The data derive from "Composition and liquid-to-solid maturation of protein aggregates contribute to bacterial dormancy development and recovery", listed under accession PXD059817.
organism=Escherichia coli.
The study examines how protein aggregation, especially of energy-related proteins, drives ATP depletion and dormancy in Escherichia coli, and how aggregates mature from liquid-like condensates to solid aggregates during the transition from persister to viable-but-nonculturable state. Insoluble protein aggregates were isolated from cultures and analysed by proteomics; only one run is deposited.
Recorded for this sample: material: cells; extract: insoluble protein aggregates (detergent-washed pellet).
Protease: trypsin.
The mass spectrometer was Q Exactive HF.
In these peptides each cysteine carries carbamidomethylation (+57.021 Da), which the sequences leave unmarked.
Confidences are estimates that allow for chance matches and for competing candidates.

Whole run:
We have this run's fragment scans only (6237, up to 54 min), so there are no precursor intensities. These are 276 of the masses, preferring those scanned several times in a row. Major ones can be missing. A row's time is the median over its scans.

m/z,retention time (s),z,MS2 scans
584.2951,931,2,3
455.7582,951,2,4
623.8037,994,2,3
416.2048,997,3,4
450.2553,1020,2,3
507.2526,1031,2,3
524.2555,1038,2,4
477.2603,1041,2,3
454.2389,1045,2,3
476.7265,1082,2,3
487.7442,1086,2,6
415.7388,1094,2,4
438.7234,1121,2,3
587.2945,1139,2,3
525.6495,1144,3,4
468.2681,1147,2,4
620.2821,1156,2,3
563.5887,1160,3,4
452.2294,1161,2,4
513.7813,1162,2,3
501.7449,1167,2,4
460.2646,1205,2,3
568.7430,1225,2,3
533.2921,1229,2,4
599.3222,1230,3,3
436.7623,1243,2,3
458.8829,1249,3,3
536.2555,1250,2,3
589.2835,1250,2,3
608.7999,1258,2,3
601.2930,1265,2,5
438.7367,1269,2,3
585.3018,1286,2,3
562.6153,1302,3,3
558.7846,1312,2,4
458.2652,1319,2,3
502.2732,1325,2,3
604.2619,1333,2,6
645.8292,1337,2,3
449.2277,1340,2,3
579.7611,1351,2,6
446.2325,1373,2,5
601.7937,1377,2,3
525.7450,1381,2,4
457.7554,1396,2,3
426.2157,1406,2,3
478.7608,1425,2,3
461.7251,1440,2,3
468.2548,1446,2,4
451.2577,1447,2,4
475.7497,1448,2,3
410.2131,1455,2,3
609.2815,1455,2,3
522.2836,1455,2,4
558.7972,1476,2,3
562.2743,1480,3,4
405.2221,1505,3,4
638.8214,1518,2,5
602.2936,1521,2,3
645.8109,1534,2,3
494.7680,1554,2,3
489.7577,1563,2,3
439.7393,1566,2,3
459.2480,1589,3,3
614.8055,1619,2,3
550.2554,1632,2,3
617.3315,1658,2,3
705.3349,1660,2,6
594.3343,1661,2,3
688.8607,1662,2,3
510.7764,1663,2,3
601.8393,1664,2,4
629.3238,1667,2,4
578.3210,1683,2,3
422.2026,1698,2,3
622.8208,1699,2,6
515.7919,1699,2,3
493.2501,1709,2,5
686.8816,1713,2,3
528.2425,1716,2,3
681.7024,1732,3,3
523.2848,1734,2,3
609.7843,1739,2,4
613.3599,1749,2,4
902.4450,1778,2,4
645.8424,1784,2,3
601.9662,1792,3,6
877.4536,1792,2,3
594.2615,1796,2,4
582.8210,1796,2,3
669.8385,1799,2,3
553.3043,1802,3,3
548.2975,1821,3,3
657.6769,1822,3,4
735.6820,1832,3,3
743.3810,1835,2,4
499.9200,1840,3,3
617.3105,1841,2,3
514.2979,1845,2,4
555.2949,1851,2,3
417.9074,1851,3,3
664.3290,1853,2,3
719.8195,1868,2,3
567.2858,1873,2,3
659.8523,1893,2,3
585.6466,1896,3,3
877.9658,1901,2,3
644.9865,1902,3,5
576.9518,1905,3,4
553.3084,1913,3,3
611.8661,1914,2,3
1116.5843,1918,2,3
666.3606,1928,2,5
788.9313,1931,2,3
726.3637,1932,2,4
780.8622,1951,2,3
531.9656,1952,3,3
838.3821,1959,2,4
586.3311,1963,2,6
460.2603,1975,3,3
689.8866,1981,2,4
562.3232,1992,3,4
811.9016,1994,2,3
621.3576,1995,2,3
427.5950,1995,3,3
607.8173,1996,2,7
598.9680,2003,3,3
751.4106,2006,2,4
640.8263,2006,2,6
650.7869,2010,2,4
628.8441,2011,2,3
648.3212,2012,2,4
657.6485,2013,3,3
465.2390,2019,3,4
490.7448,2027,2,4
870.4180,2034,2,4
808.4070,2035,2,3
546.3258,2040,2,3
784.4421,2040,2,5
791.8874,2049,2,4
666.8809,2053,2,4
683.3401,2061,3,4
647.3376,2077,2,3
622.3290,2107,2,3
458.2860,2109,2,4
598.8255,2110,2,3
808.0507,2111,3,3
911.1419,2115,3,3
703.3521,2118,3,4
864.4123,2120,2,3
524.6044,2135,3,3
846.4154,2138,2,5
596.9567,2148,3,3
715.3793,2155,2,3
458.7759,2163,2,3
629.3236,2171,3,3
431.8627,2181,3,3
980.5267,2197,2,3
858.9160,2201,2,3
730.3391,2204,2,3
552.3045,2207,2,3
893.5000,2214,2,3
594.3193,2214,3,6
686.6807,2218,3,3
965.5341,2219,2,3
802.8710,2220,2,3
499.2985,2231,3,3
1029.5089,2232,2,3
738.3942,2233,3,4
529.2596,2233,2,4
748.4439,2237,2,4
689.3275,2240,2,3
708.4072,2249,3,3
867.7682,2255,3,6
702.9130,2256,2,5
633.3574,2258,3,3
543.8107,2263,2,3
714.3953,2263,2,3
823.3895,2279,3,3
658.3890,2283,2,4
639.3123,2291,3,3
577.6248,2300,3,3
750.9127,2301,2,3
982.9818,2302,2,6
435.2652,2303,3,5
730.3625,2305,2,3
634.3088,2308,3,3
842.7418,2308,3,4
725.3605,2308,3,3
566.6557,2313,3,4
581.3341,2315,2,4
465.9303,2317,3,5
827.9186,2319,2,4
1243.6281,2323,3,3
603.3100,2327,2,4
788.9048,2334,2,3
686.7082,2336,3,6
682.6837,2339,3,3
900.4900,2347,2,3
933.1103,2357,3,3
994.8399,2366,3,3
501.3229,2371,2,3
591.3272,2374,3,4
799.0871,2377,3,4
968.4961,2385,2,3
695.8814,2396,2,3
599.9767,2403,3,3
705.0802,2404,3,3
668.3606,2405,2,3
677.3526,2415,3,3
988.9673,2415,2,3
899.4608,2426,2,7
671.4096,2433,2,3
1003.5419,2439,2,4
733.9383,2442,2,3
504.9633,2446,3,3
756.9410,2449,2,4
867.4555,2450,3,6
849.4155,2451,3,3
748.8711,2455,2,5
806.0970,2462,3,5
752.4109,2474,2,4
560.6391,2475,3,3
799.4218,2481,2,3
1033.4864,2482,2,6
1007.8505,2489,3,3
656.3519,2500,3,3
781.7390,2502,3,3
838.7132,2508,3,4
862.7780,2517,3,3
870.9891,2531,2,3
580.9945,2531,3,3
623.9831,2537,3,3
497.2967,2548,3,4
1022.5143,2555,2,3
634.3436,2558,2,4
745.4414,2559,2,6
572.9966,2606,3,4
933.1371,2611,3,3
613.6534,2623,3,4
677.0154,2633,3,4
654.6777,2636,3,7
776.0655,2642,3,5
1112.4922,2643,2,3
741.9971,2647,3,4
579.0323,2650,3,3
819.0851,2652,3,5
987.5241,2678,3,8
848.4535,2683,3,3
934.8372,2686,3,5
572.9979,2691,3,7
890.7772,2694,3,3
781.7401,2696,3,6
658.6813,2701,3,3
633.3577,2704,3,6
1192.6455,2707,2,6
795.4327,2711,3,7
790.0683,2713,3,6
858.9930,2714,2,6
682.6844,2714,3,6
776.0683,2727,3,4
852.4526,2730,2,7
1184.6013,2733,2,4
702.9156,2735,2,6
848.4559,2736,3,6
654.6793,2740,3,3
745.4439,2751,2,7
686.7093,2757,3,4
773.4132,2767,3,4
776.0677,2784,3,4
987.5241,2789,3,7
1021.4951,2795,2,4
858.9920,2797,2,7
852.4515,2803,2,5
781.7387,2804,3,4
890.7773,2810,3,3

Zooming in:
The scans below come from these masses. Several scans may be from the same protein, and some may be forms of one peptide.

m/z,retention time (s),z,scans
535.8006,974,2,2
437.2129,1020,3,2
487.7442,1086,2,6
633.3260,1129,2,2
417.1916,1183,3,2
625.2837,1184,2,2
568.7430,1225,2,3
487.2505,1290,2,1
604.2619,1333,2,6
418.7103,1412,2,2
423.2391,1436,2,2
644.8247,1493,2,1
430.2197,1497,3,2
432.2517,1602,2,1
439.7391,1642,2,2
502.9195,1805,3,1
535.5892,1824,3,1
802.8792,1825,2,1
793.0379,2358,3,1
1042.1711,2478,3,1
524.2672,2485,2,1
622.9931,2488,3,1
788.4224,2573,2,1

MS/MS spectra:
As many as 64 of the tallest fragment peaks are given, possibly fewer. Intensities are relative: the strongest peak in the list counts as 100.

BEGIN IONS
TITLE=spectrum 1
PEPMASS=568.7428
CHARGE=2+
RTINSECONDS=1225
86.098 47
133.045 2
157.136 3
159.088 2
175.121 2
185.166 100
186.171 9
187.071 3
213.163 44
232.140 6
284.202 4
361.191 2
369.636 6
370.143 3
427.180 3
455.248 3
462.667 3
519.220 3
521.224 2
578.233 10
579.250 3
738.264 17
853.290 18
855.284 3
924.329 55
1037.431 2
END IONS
Suggested sequence: VIADCGCEGR (99%)
Fragment assignments:
ion	m/z
L/I immonium	86.10
y1	175.12
a2	185.17
a2 13C	186.17
int(AD)	187.07
b2	213.16
y2	232.14
b3	284.20
y6(2+)	369.64
y8(2+)	462.67
y9(2+)	519.22
y5	578.23
y6	738.26
y7	853.29
y8	924.33
y9	1037.43

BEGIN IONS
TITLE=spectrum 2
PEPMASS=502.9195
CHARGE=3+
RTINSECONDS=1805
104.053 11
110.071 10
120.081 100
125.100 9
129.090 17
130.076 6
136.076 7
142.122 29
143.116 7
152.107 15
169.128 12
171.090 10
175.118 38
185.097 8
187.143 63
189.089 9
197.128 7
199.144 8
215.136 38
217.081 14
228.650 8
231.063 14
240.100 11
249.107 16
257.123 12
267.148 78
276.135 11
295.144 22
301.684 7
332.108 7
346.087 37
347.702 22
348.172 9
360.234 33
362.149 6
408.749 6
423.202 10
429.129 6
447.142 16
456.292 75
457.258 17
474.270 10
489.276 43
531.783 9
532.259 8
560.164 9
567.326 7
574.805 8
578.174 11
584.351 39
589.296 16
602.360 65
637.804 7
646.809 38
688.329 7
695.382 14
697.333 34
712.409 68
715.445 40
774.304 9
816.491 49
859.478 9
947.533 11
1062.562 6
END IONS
Suggested sequence: LTDDDMTIIEGKR (99%)
Fragment assignments:
ion	m/z
M immonium	104.05
y1	175.12
a2	187.14
b2-H2O	197.13
b2	215.14
int(TD)	217.08
y5(2+)	301.68
int(TDD)	332.11
int(DDD)	346.09
y3	360.23
y7(2+)	408.75
y8(2+)	474.27
y4	489.28
y9(2+)	531.78
y5-H2O	584.35
y10(2+)	589.30
y5	602.36
y11-H2O(2+)	637.80
y11(2+)	646.81
y12-H2O(2+)	688.33
y12(2+)	697.33
y6	715.45
y7	816.49
y8	947.53
y9	1062.56
Apparently also in the isolation window: FFQQPALR (2+), giving b2 295.14, b3 423.20, y4 456.29, y6 712.41, y7 859.48

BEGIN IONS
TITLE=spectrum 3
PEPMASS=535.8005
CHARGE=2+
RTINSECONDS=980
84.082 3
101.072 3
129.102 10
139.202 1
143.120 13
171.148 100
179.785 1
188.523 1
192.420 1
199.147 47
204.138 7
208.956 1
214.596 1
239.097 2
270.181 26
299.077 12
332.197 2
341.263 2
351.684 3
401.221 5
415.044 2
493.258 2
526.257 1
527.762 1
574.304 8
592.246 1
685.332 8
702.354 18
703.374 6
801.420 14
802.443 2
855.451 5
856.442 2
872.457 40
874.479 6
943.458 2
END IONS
Suggested sequence: VVAVQNQQGK (99%)
Fragment assignments:
ion	m/z
K-NH3 immonium	84.08
Q immonium	101.07
a2	171.15
b2	199.15
y2	204.14
b3	270.18
y3	332.20
y6(2+)	351.68
y7(2+)	401.22
y5	574.30
y6-NH3	685.33
y6	702.35
y7	801.42
y8-NH3	855.45
y8	872.46

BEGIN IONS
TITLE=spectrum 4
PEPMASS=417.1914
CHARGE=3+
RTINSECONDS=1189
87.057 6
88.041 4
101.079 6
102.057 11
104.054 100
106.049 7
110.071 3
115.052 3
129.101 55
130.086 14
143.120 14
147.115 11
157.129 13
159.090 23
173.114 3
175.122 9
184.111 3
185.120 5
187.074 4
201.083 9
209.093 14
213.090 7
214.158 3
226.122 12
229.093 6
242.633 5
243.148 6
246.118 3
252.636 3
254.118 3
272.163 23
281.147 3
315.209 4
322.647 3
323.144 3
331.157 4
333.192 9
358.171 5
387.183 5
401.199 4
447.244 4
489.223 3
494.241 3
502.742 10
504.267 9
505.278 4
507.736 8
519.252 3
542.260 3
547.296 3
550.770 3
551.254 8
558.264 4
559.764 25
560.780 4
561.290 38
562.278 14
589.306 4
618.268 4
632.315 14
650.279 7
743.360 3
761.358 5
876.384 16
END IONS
Suggested sequence: MNKDEAGGNWK (99%)
Fragment assignments:
ion	m/z
M immonium	104.05
y1-H2O	129.10
y1-NH3	130.09
y1	147.12
W immonium	159.09
int(GGN)	229.09
int(NK)	243.15
y4(2+)	252.64
y2	333.19
int(NKD)	358.17
y9(2+)	502.74
y10-NH3(2+)	551.25
y10(2+)	559.76
y6	632.32
y7	761.36
y8	876.38

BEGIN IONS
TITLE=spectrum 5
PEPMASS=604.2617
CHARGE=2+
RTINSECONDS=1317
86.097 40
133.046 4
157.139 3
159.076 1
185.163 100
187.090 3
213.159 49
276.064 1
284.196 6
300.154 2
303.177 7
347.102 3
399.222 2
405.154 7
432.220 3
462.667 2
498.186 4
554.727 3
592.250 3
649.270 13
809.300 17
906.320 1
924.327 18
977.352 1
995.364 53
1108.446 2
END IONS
Compared with scan 1, this peptide measures about 71.04 Da heavier. Shared peaks include that scan's b2 and b3. Shifted by that mass, divided by the ion's charge: that scan's y2 to 303.18 (y3 here), y5 to 649.27 (y6 here), y6 to 809.30 (y7 here), y6(2+) to 405.15 (y7(2+) here), y7 to 924.33 (y8 here).
Suggested sequence: VIADCGCEGRA (99%)
Fragment assignments:
ion	m/z
L/I immonium	86.10
a2	185.16
b2	213.16
int(DC)	276.06
b3	284.20
int(IAD)	300.15
y3	303.18
int(ADC)	347.10
b4	399.22
y7(2+)	405.15
y4	432.22
y8(2+)	462.67
y9(2+)	498.19
y10(2+)	554.73
y5	592.25
y6	649.27
y7	809.30
y8-H2O	906.32
y8	924.33
y9-H2O	977.35
y9	995.36
y10	1108.45

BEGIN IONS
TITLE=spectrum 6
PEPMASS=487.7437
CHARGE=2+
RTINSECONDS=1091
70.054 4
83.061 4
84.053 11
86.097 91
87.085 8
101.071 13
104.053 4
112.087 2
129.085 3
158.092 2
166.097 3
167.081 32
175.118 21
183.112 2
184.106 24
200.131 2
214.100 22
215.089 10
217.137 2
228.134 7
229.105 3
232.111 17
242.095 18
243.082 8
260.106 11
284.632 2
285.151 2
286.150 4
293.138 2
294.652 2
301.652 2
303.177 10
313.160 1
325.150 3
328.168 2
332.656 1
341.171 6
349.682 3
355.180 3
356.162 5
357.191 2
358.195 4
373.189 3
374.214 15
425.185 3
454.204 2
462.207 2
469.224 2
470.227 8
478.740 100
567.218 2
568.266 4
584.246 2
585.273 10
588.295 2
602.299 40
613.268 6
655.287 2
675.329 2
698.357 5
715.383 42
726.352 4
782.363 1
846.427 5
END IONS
Suggested sequence: QMLNNAQR (99%)
Fragment assignments:
ion	m/z
L/I immonium	86.10
a1	101.07
M immonium	104.05
R-NH3 immonium	112.09
y1-NH3	158.09
y1	175.12
int(LN)	228.13
a2	232.11
b2-H2O	242.10
b2-NH3	243.08
b2	260.11
y2-NH3	286.15
y5-NH3(2+)	293.14
y5(2+)	301.65
y2	303.18
y6-NH3(2+)	349.68
b3-H2O	355.18
b3-NH3	356.16
y3-NH3	357.19
y6(2+)	358.20
b3	373.19
y3	374.21
b4-H2O	469.22
precursor-H2O(2+)	478.74
b5-NH3	584.25
y5-NH3	585.27
y5	602.30
b6-NH3	655.29
y6-NH3	698.36
y6	715.38
b7-H2O	782.36
y7	846.43

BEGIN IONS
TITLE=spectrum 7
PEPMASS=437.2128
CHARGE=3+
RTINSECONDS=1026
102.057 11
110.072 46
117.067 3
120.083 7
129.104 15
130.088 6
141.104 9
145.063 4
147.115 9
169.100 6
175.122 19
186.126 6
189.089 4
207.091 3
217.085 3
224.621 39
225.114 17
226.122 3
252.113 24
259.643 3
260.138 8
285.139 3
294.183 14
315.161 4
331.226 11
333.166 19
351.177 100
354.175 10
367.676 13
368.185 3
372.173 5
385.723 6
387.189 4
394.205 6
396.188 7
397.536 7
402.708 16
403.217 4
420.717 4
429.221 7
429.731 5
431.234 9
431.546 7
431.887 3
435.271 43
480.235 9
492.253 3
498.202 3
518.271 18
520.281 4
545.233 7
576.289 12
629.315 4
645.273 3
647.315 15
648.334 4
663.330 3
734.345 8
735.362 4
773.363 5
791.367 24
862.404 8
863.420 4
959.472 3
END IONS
Suggested sequence: HNVPAGSESHFK (99%)
Fragment assignments:
ion	m/z
E immonium	102.06
H immonium	110.07
F immonium	120.08
y1-H2O	129.10
y1-NH3	130.09
y1	147.12
b4(2+)	224.62
b2	252.11
y4(2+)	259.64
b5(2+)	260.14
y2	294.18
y5-H2O(2+)	315.16
b3-H2O	333.17
b3	351.18
y6(2+)	367.68
y7-H2O(2+)	387.19
y7(2+)	396.19
y3	431.23
precursor-NH3(3+)	431.55
y9(2+)	480.24
y4	518.27
b6	576.29
y5-H2O	629.32
y5	647.32
b7	663.33
y6	734.35
y7-H2O	773.36
y7	791.37
y8	862.40
y9	959.47

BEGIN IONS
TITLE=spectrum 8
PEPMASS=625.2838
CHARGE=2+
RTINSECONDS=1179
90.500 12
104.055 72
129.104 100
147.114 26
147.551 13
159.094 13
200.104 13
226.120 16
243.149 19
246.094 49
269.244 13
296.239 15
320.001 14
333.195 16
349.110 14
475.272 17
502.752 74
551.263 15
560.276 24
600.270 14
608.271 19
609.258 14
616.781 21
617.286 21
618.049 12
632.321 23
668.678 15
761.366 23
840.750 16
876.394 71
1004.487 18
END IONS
Same neutral mass as scan 4, in a different charge state and at about the same time. Recurring here: scan 4's y1, y2, y6, y7, y8 and y9(2+).
Suggested sequence: MNKDEAGGNWK (99%)
Fragment assignments:
ion	m/z
M immonium	104.06
y1-H2O	129.10
y1	147.11
W immonium	159.09
int(NK)	243.15
b2	246.09
y2	333.20
y9(2+)	502.75
y10-NH3(2+)	551.26
precursor-NH3(2+)	616.78
precursor-NH3(2+) 13C	617.29
y6	632.32
y7	761.37
y8	876.39
y9	1004.49

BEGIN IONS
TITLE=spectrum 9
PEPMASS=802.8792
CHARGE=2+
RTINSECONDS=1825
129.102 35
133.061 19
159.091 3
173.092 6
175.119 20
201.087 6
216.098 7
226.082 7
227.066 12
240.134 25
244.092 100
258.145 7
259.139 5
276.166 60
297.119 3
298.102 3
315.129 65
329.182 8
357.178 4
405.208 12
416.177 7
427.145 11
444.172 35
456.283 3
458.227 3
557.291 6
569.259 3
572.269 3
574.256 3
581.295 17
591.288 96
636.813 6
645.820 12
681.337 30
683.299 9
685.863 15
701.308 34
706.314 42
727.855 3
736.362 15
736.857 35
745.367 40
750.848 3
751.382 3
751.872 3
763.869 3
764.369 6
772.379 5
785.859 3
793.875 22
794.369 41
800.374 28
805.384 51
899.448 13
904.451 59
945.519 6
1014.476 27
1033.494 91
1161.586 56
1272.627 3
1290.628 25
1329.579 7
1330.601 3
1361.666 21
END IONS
Suggested sequence: DQAEKEVVDWETR (99%)
Fragment assignments:
ion	m/z
W immonium	159.09
int(AE-CO)	173.09
y1	175.12
int(AE)	201.09
a2	216.10
b2-H2O	226.08
b2-NH3	227.07
int(EK-H2O)	240.13
b2	244.09
int(EK)	258.15
y2-NH3	259.14
y2	276.17
b3-H2O	297.12
b3-NH3	298.10
b3	315.13
int(AEK)	329.18
y3	405.21
a4	416.18
b4-NH3	427.15
b4	444.17
int(KEVV)	456.28
int(AEKE)	458.23
b5	572.27
y4-NH3	574.26
y9(2+)	581.30
y4	591.29
y10-H2O(2+)	636.81
y10(2+)	645.82
y11(2+)	681.34
b6-H2O	683.30
b6	701.31
y5	706.31
y12-H2O(2+)	736.36
y12-NH3(2+)	736.86
y12(2+)	745.37
a7	772.38
precursor-H2O(2+)	793.88
precursor-NH3(2+)	794.37
b7	800.37
y6	805.38
b8	899.45
y7	904.45
b9	1014.48
y8	1033.49
y9	1161.59
y10-H2O	1272.63
y10	1290.63
y11	1361.67

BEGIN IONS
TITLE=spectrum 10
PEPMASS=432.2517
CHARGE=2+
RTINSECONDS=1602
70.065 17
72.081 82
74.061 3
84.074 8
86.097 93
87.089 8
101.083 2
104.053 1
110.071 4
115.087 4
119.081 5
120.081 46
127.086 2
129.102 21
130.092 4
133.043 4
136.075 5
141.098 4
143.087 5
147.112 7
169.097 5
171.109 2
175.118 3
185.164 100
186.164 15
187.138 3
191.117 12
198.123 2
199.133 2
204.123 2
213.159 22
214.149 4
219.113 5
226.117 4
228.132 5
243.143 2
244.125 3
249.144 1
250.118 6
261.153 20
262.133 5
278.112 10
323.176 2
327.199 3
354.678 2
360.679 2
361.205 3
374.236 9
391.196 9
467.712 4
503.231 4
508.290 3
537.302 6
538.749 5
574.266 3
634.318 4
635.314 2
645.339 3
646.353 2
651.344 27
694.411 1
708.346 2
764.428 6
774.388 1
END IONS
Suggested sequence: VINYLNK (99%)
Fragment assignments:
ion	m/z
V immonium	72.08
L/I immonium	86.10
y1-H2O	129.10
Y immonium	136.08
y1	147.11
a2	185.16
b2	213.16
int(IN)	228.13
y2-H2O	243.14
y2-NH3	244.13
int(NY-CO)	250.12
y2	261.15
int(NY)	278.11
b3	327.20
y3	374.24
int(INY)	391.20
y4	537.30
y5-NH3	634.32
y5	651.34
y6	764.43

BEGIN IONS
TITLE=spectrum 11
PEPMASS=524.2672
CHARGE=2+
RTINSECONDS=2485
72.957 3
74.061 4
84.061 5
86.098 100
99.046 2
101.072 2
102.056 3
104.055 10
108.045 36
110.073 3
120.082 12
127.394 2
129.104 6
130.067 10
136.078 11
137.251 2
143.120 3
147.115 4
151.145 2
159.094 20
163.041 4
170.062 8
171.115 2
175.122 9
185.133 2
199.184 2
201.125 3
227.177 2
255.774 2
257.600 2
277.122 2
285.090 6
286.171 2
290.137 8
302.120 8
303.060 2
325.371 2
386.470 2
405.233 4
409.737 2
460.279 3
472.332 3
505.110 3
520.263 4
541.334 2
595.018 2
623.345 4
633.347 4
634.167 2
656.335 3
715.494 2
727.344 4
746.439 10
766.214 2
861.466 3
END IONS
Suggested sequence: WDLLDVMR (99%)
Fragment assignments:
ion	m/z
L/I immonium	86.10
M immonium	104.06
W immonium	159.09
y1	175.12
int(LL-CO)	199.18
int(LL)	227.18
b2	302.12
y3	405.23
y4	520.26
y5	633.35
y6	746.44
y7	861.47

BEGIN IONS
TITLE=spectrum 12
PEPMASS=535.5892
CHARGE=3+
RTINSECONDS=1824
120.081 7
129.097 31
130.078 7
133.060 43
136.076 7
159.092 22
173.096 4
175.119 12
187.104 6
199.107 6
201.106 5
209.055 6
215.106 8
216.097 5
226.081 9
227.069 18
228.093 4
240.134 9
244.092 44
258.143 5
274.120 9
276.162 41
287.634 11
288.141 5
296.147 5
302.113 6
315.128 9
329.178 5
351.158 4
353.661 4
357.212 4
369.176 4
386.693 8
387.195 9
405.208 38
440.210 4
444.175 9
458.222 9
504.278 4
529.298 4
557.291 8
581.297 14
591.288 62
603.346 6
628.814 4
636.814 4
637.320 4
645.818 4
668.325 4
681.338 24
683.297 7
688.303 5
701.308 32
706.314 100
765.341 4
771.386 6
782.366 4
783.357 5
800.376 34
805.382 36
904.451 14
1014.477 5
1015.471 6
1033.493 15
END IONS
Same neutral mass as scan 9, at another charge and at about the same time. The peaks in common include scan 9's y4, y5, y6, y7, y8, y9(2+), y10(2+) and y11(2+).
Suggested sequence: DQAEKEVVDWETR (99%)
Fragment assignments:
ion	m/z
W immonium	159.09
y1	175.12
a2	216.10
b2-H2O	226.08
b2-NH3	227.07
int(EK-H2O)	240.13
b2	244.09
int(EK)	258.14
int(DW-CO)	274.12
y2	276.16
y4-NH3(2+)	287.63
y4(2+)	296.15
int(DW)	302.11
b3	315.13
b6(2+)	351.16
y5(2+)	353.66
int(KEV)	357.21
y3-H2O	387.20
y3	405.21
b4	444.18
int(AEKE)	458.22
y9(2+)	581.30
y4	591.29
y10-H2O(2+)	636.81
y10-H2O(2+) 13C	637.32
y10(2+)	645.82
y11(2+)	681.34
b6-H2O	683.30
y5-H2O	688.30
b6	701.31
y5	706.31
b7-H2O	782.37
b7-NH3	783.36
b7	800.38
y6	805.38
y7	904.45
b9	1014.48
b9 13C	1015.47
y8	1033.49

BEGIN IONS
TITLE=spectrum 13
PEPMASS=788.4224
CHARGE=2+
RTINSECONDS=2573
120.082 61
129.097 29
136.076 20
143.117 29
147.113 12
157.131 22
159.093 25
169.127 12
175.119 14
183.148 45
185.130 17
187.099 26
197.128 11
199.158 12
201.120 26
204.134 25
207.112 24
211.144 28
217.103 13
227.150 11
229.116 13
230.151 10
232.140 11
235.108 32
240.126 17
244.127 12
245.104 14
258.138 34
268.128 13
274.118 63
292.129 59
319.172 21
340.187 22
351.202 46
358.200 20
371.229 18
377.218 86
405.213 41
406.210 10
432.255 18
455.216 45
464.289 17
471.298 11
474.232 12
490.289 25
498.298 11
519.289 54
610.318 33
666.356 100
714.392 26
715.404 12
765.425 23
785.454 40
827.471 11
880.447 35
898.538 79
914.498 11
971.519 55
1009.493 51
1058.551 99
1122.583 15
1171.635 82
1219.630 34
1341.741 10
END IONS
Suggested sequence: FSGILSGSLSYIFGK (99%)
Fragment assignments:
ion	m/z
F immonium	120.08
Y immonium	136.08
y1	147.11
y2	204.13
a2	207.11
b2	235.11
b3-H2O	274.12
b3	292.13
y3	351.20
int(SGIL)	371.23
a4	377.22
b4	405.21
y4	464.29
y5-NH3	610.32
y7	827.47
y8	914.50
y9	971.52
y10	1058.55
y11	1171.64
y13	1341.74

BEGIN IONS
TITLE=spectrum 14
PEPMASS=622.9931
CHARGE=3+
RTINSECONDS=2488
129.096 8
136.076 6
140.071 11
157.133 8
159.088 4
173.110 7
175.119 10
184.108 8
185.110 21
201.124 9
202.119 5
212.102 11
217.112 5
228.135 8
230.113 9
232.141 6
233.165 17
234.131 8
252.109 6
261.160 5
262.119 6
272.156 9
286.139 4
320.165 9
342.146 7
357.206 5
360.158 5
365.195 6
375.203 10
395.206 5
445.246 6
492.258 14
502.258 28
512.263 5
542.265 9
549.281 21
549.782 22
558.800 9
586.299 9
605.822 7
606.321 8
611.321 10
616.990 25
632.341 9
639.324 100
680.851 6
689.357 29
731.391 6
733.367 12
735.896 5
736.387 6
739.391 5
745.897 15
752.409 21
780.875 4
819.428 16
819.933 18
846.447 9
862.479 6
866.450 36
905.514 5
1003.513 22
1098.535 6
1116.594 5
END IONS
Suggested sequence: QTFINFLHNLPFYGR (99%)
Fragment assignments:
ion	m/z
Y immonium	136.08
y1	175.12
a2	202.12
b2-H2O	212.10
int(IN)	228.14
b2	230.11
y2	232.14
int(FI-CO)	233.17
int(HN)	252.11
int(FI)	261.16
int(NF)	262.12
y5(2+)	320.17
b3-NH3	360.16
int(LHN)	365.20
int(FIN)	375.20
y3	395.21
b8-H2O(2+)	492.26
y8(2+)	502.26
int(NFLH)	512.26
b9-H2O(2+)	549.28
b9-H2O(2+) 13C	549.78
y9(2+)	558.80
b5-H2O	586.30
b10-H2O(2+)	605.82
b10-H2O(2+) 13C	606.32
precursor-H2O(3+)	616.99
y10(2+)	632.34
y5	639.32
y11(2+)	689.36
b6-H2O	733.37
y12(2+)	745.90
y6	752.41
y13(2+)	819.43
y13(2+) 13C	819.93
b7-H2O	846.45
y7	866.45
y8	1003.51
b9-NH3	1098.54
y9	1116.59

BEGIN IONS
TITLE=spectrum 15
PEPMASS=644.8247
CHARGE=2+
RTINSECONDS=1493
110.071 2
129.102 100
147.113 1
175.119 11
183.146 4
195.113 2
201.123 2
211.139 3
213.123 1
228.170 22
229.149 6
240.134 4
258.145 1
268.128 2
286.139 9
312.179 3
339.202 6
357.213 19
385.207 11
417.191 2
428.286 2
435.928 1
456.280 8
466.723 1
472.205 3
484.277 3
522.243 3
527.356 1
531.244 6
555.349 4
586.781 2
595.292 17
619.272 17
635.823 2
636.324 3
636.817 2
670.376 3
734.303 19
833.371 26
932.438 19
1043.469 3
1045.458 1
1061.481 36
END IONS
Suggested sequence: VKEVVDFCHR (99%)
Fragment assignments:
ion	m/z
H immonium	110.07
y1	175.12
b2	228.17
int(KE-H2O)	240.13
int(KE)	258.15
y2	312.18
b3-H2O	339.20
b3	357.21
y6(2+)	417.19
a4	428.29
b4	456.28
y7(2+)	466.72
y3	472.21
y8-H2O(2+)	522.24
a5	527.36
y8(2+)	531.24
b5	555.35
y9-NH3(2+)	586.78
y9(2+)	595.29
y4	619.27
precursor-H2O(2+)	635.82
precursor-H2O(2+) 13C	636.32
b6	670.38
y5	734.30
y6	833.37
y7	932.44
y8-H2O	1043.47
y8	1061.48

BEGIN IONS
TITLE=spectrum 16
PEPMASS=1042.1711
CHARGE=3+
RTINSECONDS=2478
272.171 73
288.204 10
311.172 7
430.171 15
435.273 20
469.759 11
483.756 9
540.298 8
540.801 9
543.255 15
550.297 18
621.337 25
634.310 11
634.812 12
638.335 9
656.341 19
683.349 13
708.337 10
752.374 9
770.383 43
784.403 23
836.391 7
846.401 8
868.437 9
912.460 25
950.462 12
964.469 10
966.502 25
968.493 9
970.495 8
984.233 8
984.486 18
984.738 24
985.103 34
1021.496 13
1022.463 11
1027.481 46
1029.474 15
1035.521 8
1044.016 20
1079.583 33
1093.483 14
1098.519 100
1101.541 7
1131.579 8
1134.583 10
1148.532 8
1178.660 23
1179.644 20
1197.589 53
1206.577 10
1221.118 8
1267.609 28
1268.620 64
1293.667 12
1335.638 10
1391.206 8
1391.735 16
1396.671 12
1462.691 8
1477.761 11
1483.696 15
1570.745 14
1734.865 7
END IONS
Suggested sequence: EYHLLNPVIVDCTSSQAVADQYADFLR (99%)
Fragment assignments:
ion	m/z
y2	288.20
y5(2+)	311.17
b3	430.17
y3	435.27
b8(2+)	483.76
b9(2+)	540.30
b9(2+) 13C	540.80
b4	543.26
y4	550.30
y5	621.34
y11(2+)	634.81
b5-H2O	638.34
b5	656.34
b6-H2O	752.37
b6	770.38
y6	784.40
y15(2+)	836.39
y7	912.46
b17(2+)	964.47
b8	966.50
y8	1027.48
b9	1079.58
y9	1098.52
b10	1178.66
y10	1197.59
y11	1268.62
b11	1293.67
y12	1396.67
y13	1483.70
y14	1570.75

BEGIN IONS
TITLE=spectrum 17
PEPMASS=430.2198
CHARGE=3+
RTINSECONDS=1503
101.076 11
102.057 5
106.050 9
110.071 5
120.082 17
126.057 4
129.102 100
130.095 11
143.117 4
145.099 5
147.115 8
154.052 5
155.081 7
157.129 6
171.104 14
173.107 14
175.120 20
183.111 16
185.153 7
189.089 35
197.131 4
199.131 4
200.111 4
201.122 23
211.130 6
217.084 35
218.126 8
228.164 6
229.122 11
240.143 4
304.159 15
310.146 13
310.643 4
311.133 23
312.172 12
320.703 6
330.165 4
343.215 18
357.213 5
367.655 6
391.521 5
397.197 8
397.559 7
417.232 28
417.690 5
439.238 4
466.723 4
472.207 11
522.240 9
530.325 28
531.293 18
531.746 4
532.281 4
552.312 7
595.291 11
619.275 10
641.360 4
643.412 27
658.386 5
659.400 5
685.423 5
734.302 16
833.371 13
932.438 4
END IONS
Same neutral mass as scan 15, in a different charge state and at about the same time. The peaks in common include that scan's y1, y3, y4, y5, y6, y7, y7(2+) and y9(2+).
Suggested sequence: VKEVVDFCHR (99%)
Fragment assignments:
ion	m/z
H immonium	110.07
F immonium	120.08
y1	175.12
b3	357.21
y5(2+)	367.66
y9(3+)	397.20
y7(2+)	466.72
y3	472.21
y8-H2O(2+)	522.24
y9(2+)	595.29
y4	619.28
y5	734.30
y6	833.37
y7	932.44

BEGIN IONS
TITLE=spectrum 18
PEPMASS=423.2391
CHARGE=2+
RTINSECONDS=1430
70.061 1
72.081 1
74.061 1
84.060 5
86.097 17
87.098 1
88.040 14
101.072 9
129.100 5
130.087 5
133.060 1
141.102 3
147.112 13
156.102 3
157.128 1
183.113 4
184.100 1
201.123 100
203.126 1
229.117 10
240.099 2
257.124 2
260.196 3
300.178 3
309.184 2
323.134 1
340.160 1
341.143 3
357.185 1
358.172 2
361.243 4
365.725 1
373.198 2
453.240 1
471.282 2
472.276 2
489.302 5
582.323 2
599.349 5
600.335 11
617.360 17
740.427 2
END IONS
Suggested sequence: DIQQTIK (99%)
Fragment assignments:
ion	m/z
T immonium	74.06
L/I immonium	86.10
a1	88.04
Q immonium	101.07
y1-NH3	130.09
y1	147.11
a2	201.12
b2	229.12
int(QQ)	257.12
y2	260.20
y5-H2O(2+)	300.18
y5(2+)	309.18
int(QQT-H2O)	340.16
int(QQT)	358.17
y3	361.24
y6(2+)	365.73
y4-NH3	472.28
y4	489.30
y5-H2O	599.35
y5-NH3	600.34
y5	617.36

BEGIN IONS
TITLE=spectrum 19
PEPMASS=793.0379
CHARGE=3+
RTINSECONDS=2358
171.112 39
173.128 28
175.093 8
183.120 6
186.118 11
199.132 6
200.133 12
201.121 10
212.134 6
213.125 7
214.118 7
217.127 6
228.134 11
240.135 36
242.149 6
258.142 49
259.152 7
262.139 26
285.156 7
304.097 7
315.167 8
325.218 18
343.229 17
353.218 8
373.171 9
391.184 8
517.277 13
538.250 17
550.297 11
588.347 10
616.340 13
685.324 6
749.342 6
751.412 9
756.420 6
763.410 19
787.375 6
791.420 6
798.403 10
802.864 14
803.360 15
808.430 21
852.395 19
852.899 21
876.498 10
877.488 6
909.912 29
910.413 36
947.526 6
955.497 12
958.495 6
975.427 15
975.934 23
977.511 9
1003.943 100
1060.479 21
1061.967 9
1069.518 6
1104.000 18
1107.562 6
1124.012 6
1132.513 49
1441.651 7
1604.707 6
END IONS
Suggested sequence: IGSLGMDVYENERDLFFEDK (99%)
Fragment assignments:
ion	m/z
b2	171.11
int(SL-CO)	173.13
int(SL)	201.12
b3-H2O	240.14
b3	258.14
y2	262.14
int(GMD)	304.10
int(GSLG)	315.17
b4-H2O	353.22
y3-H2O	373.17
y3	391.18
y4	538.25
y5	685.32
precursor-NH3(3+)	787.38
y6	798.40
y12(2+)	802.86
y12(2+) 13C	803.36
y13(2+)	852.40
y13(2+) 13C	852.90
y14(2+)	909.91
y14(2+) 13C	910.41
y15(2+)	975.43
y15(2+) 13C	975.93
y16(2+)	1003.94
y17(2+)	1060.48
y8	1069.52
y18(2+)	1104.00
y19-NH3(2+)	1124.01
y19(2+)	1132.51
y11	1441.65
y12	1604.71

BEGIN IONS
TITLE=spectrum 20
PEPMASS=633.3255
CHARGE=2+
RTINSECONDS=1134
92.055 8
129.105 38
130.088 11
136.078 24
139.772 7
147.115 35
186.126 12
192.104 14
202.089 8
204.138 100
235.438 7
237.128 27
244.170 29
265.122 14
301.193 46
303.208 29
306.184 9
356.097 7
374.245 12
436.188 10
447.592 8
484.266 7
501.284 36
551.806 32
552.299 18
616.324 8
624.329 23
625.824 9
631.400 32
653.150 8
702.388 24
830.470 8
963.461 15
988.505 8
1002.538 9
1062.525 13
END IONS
Suggested sequence: YTGNKDAAAAVGK (99%)
Fragment assignments:
ion	m/z
y1-H2O	129.11
y1-NH3	130.09
Y immonium	136.08
y1	147.12
y2-H2O	186.13
y2	204.14
a2	237.13
b2	265.12
y3	303.21
y4	374.25
b4	436.19
y11(2+)	501.28
y12(2+)	551.81
precursor-H2O(2+)	624.33
y8	702.39
y9	830.47
b10	963.46
b11	1062.53

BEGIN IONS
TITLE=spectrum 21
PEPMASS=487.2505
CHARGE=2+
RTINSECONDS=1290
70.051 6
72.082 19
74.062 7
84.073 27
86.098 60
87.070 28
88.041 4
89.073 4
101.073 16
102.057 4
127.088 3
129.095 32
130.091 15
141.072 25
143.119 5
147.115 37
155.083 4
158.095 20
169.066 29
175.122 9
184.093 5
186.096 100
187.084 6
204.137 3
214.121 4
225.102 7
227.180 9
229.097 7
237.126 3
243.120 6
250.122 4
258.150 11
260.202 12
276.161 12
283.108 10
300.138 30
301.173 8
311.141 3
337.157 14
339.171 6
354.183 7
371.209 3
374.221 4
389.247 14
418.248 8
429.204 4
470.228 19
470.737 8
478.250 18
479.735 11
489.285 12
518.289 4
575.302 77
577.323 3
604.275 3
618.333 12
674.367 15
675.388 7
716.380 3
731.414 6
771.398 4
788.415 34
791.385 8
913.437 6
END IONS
Suggested sequence: ANNVGELEK (99%)
Fragment assignments:
ion	m/z
V immonium	72.08
L/I immonium	86.10
E immonium	102.06
y1	147.12
a2	158.10
b2-NH3	169.07
y2-H2O	258.15
y2	276.16
b3-NH3	283.11
b3	300.14
y3	389.25
int(GELE)	429.20
precursor-H2O(2+)	478.25
y4	518.29
y5	575.30
y6	674.37
y7-NH3	771.40
y7	788.42
Apparently also in the isolation window: QNLEASGVR (2+), giving y1 175.12, y4 418.25, y5 489.29, y6 618.33, y7 731.41

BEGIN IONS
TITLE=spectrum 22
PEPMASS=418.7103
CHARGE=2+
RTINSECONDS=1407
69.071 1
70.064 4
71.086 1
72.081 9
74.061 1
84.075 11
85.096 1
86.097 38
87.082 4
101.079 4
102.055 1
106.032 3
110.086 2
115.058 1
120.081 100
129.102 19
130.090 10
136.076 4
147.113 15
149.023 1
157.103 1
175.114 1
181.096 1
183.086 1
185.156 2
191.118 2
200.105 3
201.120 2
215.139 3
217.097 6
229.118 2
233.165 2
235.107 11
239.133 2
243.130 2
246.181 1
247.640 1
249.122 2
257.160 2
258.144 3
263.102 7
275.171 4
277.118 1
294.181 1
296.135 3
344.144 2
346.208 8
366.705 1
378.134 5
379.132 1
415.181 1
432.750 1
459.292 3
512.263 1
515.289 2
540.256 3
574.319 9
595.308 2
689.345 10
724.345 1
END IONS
Suggested sequence: FDDIAQK (99%)
Fragment assignments:
ion	m/z
L/I immonium	86.10
F immonium	120.08
y1-H2O	129.10
y1	147.11
int(AQ)	200.11
int(DI)	229.12
a2	235.11
y2-H2O	257.16
y2-NH3	258.14
b2	263.10
y2	275.17
int(DDI)	344.14
y3	346.21
int(DDIA)	415.18
y4	459.29
y5	574.32
y6	689.35

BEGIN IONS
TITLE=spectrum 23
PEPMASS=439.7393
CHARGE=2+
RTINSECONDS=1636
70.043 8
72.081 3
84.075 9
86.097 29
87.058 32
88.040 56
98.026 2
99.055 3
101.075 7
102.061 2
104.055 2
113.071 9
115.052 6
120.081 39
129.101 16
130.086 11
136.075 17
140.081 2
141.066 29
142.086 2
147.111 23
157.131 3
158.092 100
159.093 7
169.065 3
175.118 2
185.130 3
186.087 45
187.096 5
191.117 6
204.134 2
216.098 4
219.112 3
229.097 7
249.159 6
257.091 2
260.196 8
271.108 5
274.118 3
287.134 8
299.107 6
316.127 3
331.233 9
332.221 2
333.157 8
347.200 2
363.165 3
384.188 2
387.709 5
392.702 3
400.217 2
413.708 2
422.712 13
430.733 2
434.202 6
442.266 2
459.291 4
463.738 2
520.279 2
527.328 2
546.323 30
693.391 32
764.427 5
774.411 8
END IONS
Suggested sequence: NAFSQALK (99%)
Fragment assignments:
ion	m/z
L/I immonium	86.10
F immonium	120.08
y1-H2O	129.10
y1-NH3	130.09
y1	147.11
a2	158.09
a2 13C	159.09
b2	186.09
int(AF-CO)	191.12
int(SQ)	216.10
int(AF)	219.11
y2	260.20
int(SQA)	287.13
b3-NH3	316.13
y3	331.23
b3	333.16
y6(2+)	347.20
int(FSQ)	363.17
int(SQAL)	400.22
precursor-H2O(2+)	430.73
int(AFSQ)	434.20
y4-NH3	442.27
y4	459.29
y5	546.32
y6	693.39
y7	764.43

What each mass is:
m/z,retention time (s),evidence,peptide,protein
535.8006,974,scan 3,VVAVQNQQGK,yeaY
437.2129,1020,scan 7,HNVPAGSESHFK,bolA
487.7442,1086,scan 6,QMLNNAQR,gatY
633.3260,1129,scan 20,YTGNKDAAAAVGK,rplR
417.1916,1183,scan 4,MNKDEAGGNWK,yjbJ
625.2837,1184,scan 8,MNKDEAGGNWK,yjbJ
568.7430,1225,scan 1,VIADCGCEGR,gatY
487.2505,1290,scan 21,ANNVGELEK,yibN
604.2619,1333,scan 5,VIADCGCEGRA,gatY
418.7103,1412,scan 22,FDDIAQK,gatY
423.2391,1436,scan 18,DIQQTIK,gatY
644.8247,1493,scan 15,VKEVVDFCHR,gatY
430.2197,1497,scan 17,VKEVVDFCHR,gatY
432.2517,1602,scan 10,VINYLNK,bfr
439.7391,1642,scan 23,NAFSQALK,gatY
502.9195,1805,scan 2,LTDDDMTIIEGKR,yjbJ
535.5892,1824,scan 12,DQAEKEVVDWETR,yjbJ
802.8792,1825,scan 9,DQAEKEVVDWETR,yjbJ
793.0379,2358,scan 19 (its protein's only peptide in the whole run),IGSLGMDVYENERDLFFEDK,ldhA (rests on one peptide)
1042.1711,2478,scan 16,EYHLLNPVIVDCTSSQAVADQYADFLR,thrA
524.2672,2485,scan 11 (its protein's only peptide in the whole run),WDLLDVMR,sbcB (rests on one peptide)
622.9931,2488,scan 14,QTFINFLHNLPFYGR,murC
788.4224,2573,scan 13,FSGILSGSLSYIFGK,thrA

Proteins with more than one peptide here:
- Scans 1, 5, 6, 15, 17, 18, 22 and 23: 7 peptides of D-tagatose-1,6-bisphosphate aldolase subunit GatY (gatY, Q8X4R2). These scans cover residues 8-15, 87-93, 117-126, 217-223, 237-244 and 274-284 of its 284 residues.
- Scans 2, 4, 8, 9 and 12: 3 peptides of UPF0337 protein YjbJ (yjbJ, P68207). These scans cover residues 1-11, 24-36 and 52-64 of its 69 residues.
- Scans 13 and 16: 2 peptides of Bifunctional aspartokinase/homoserine dehydrogenase 1 (thrA, P00561). These scans cover residues 543-569 and 632-646 of its 820 residues.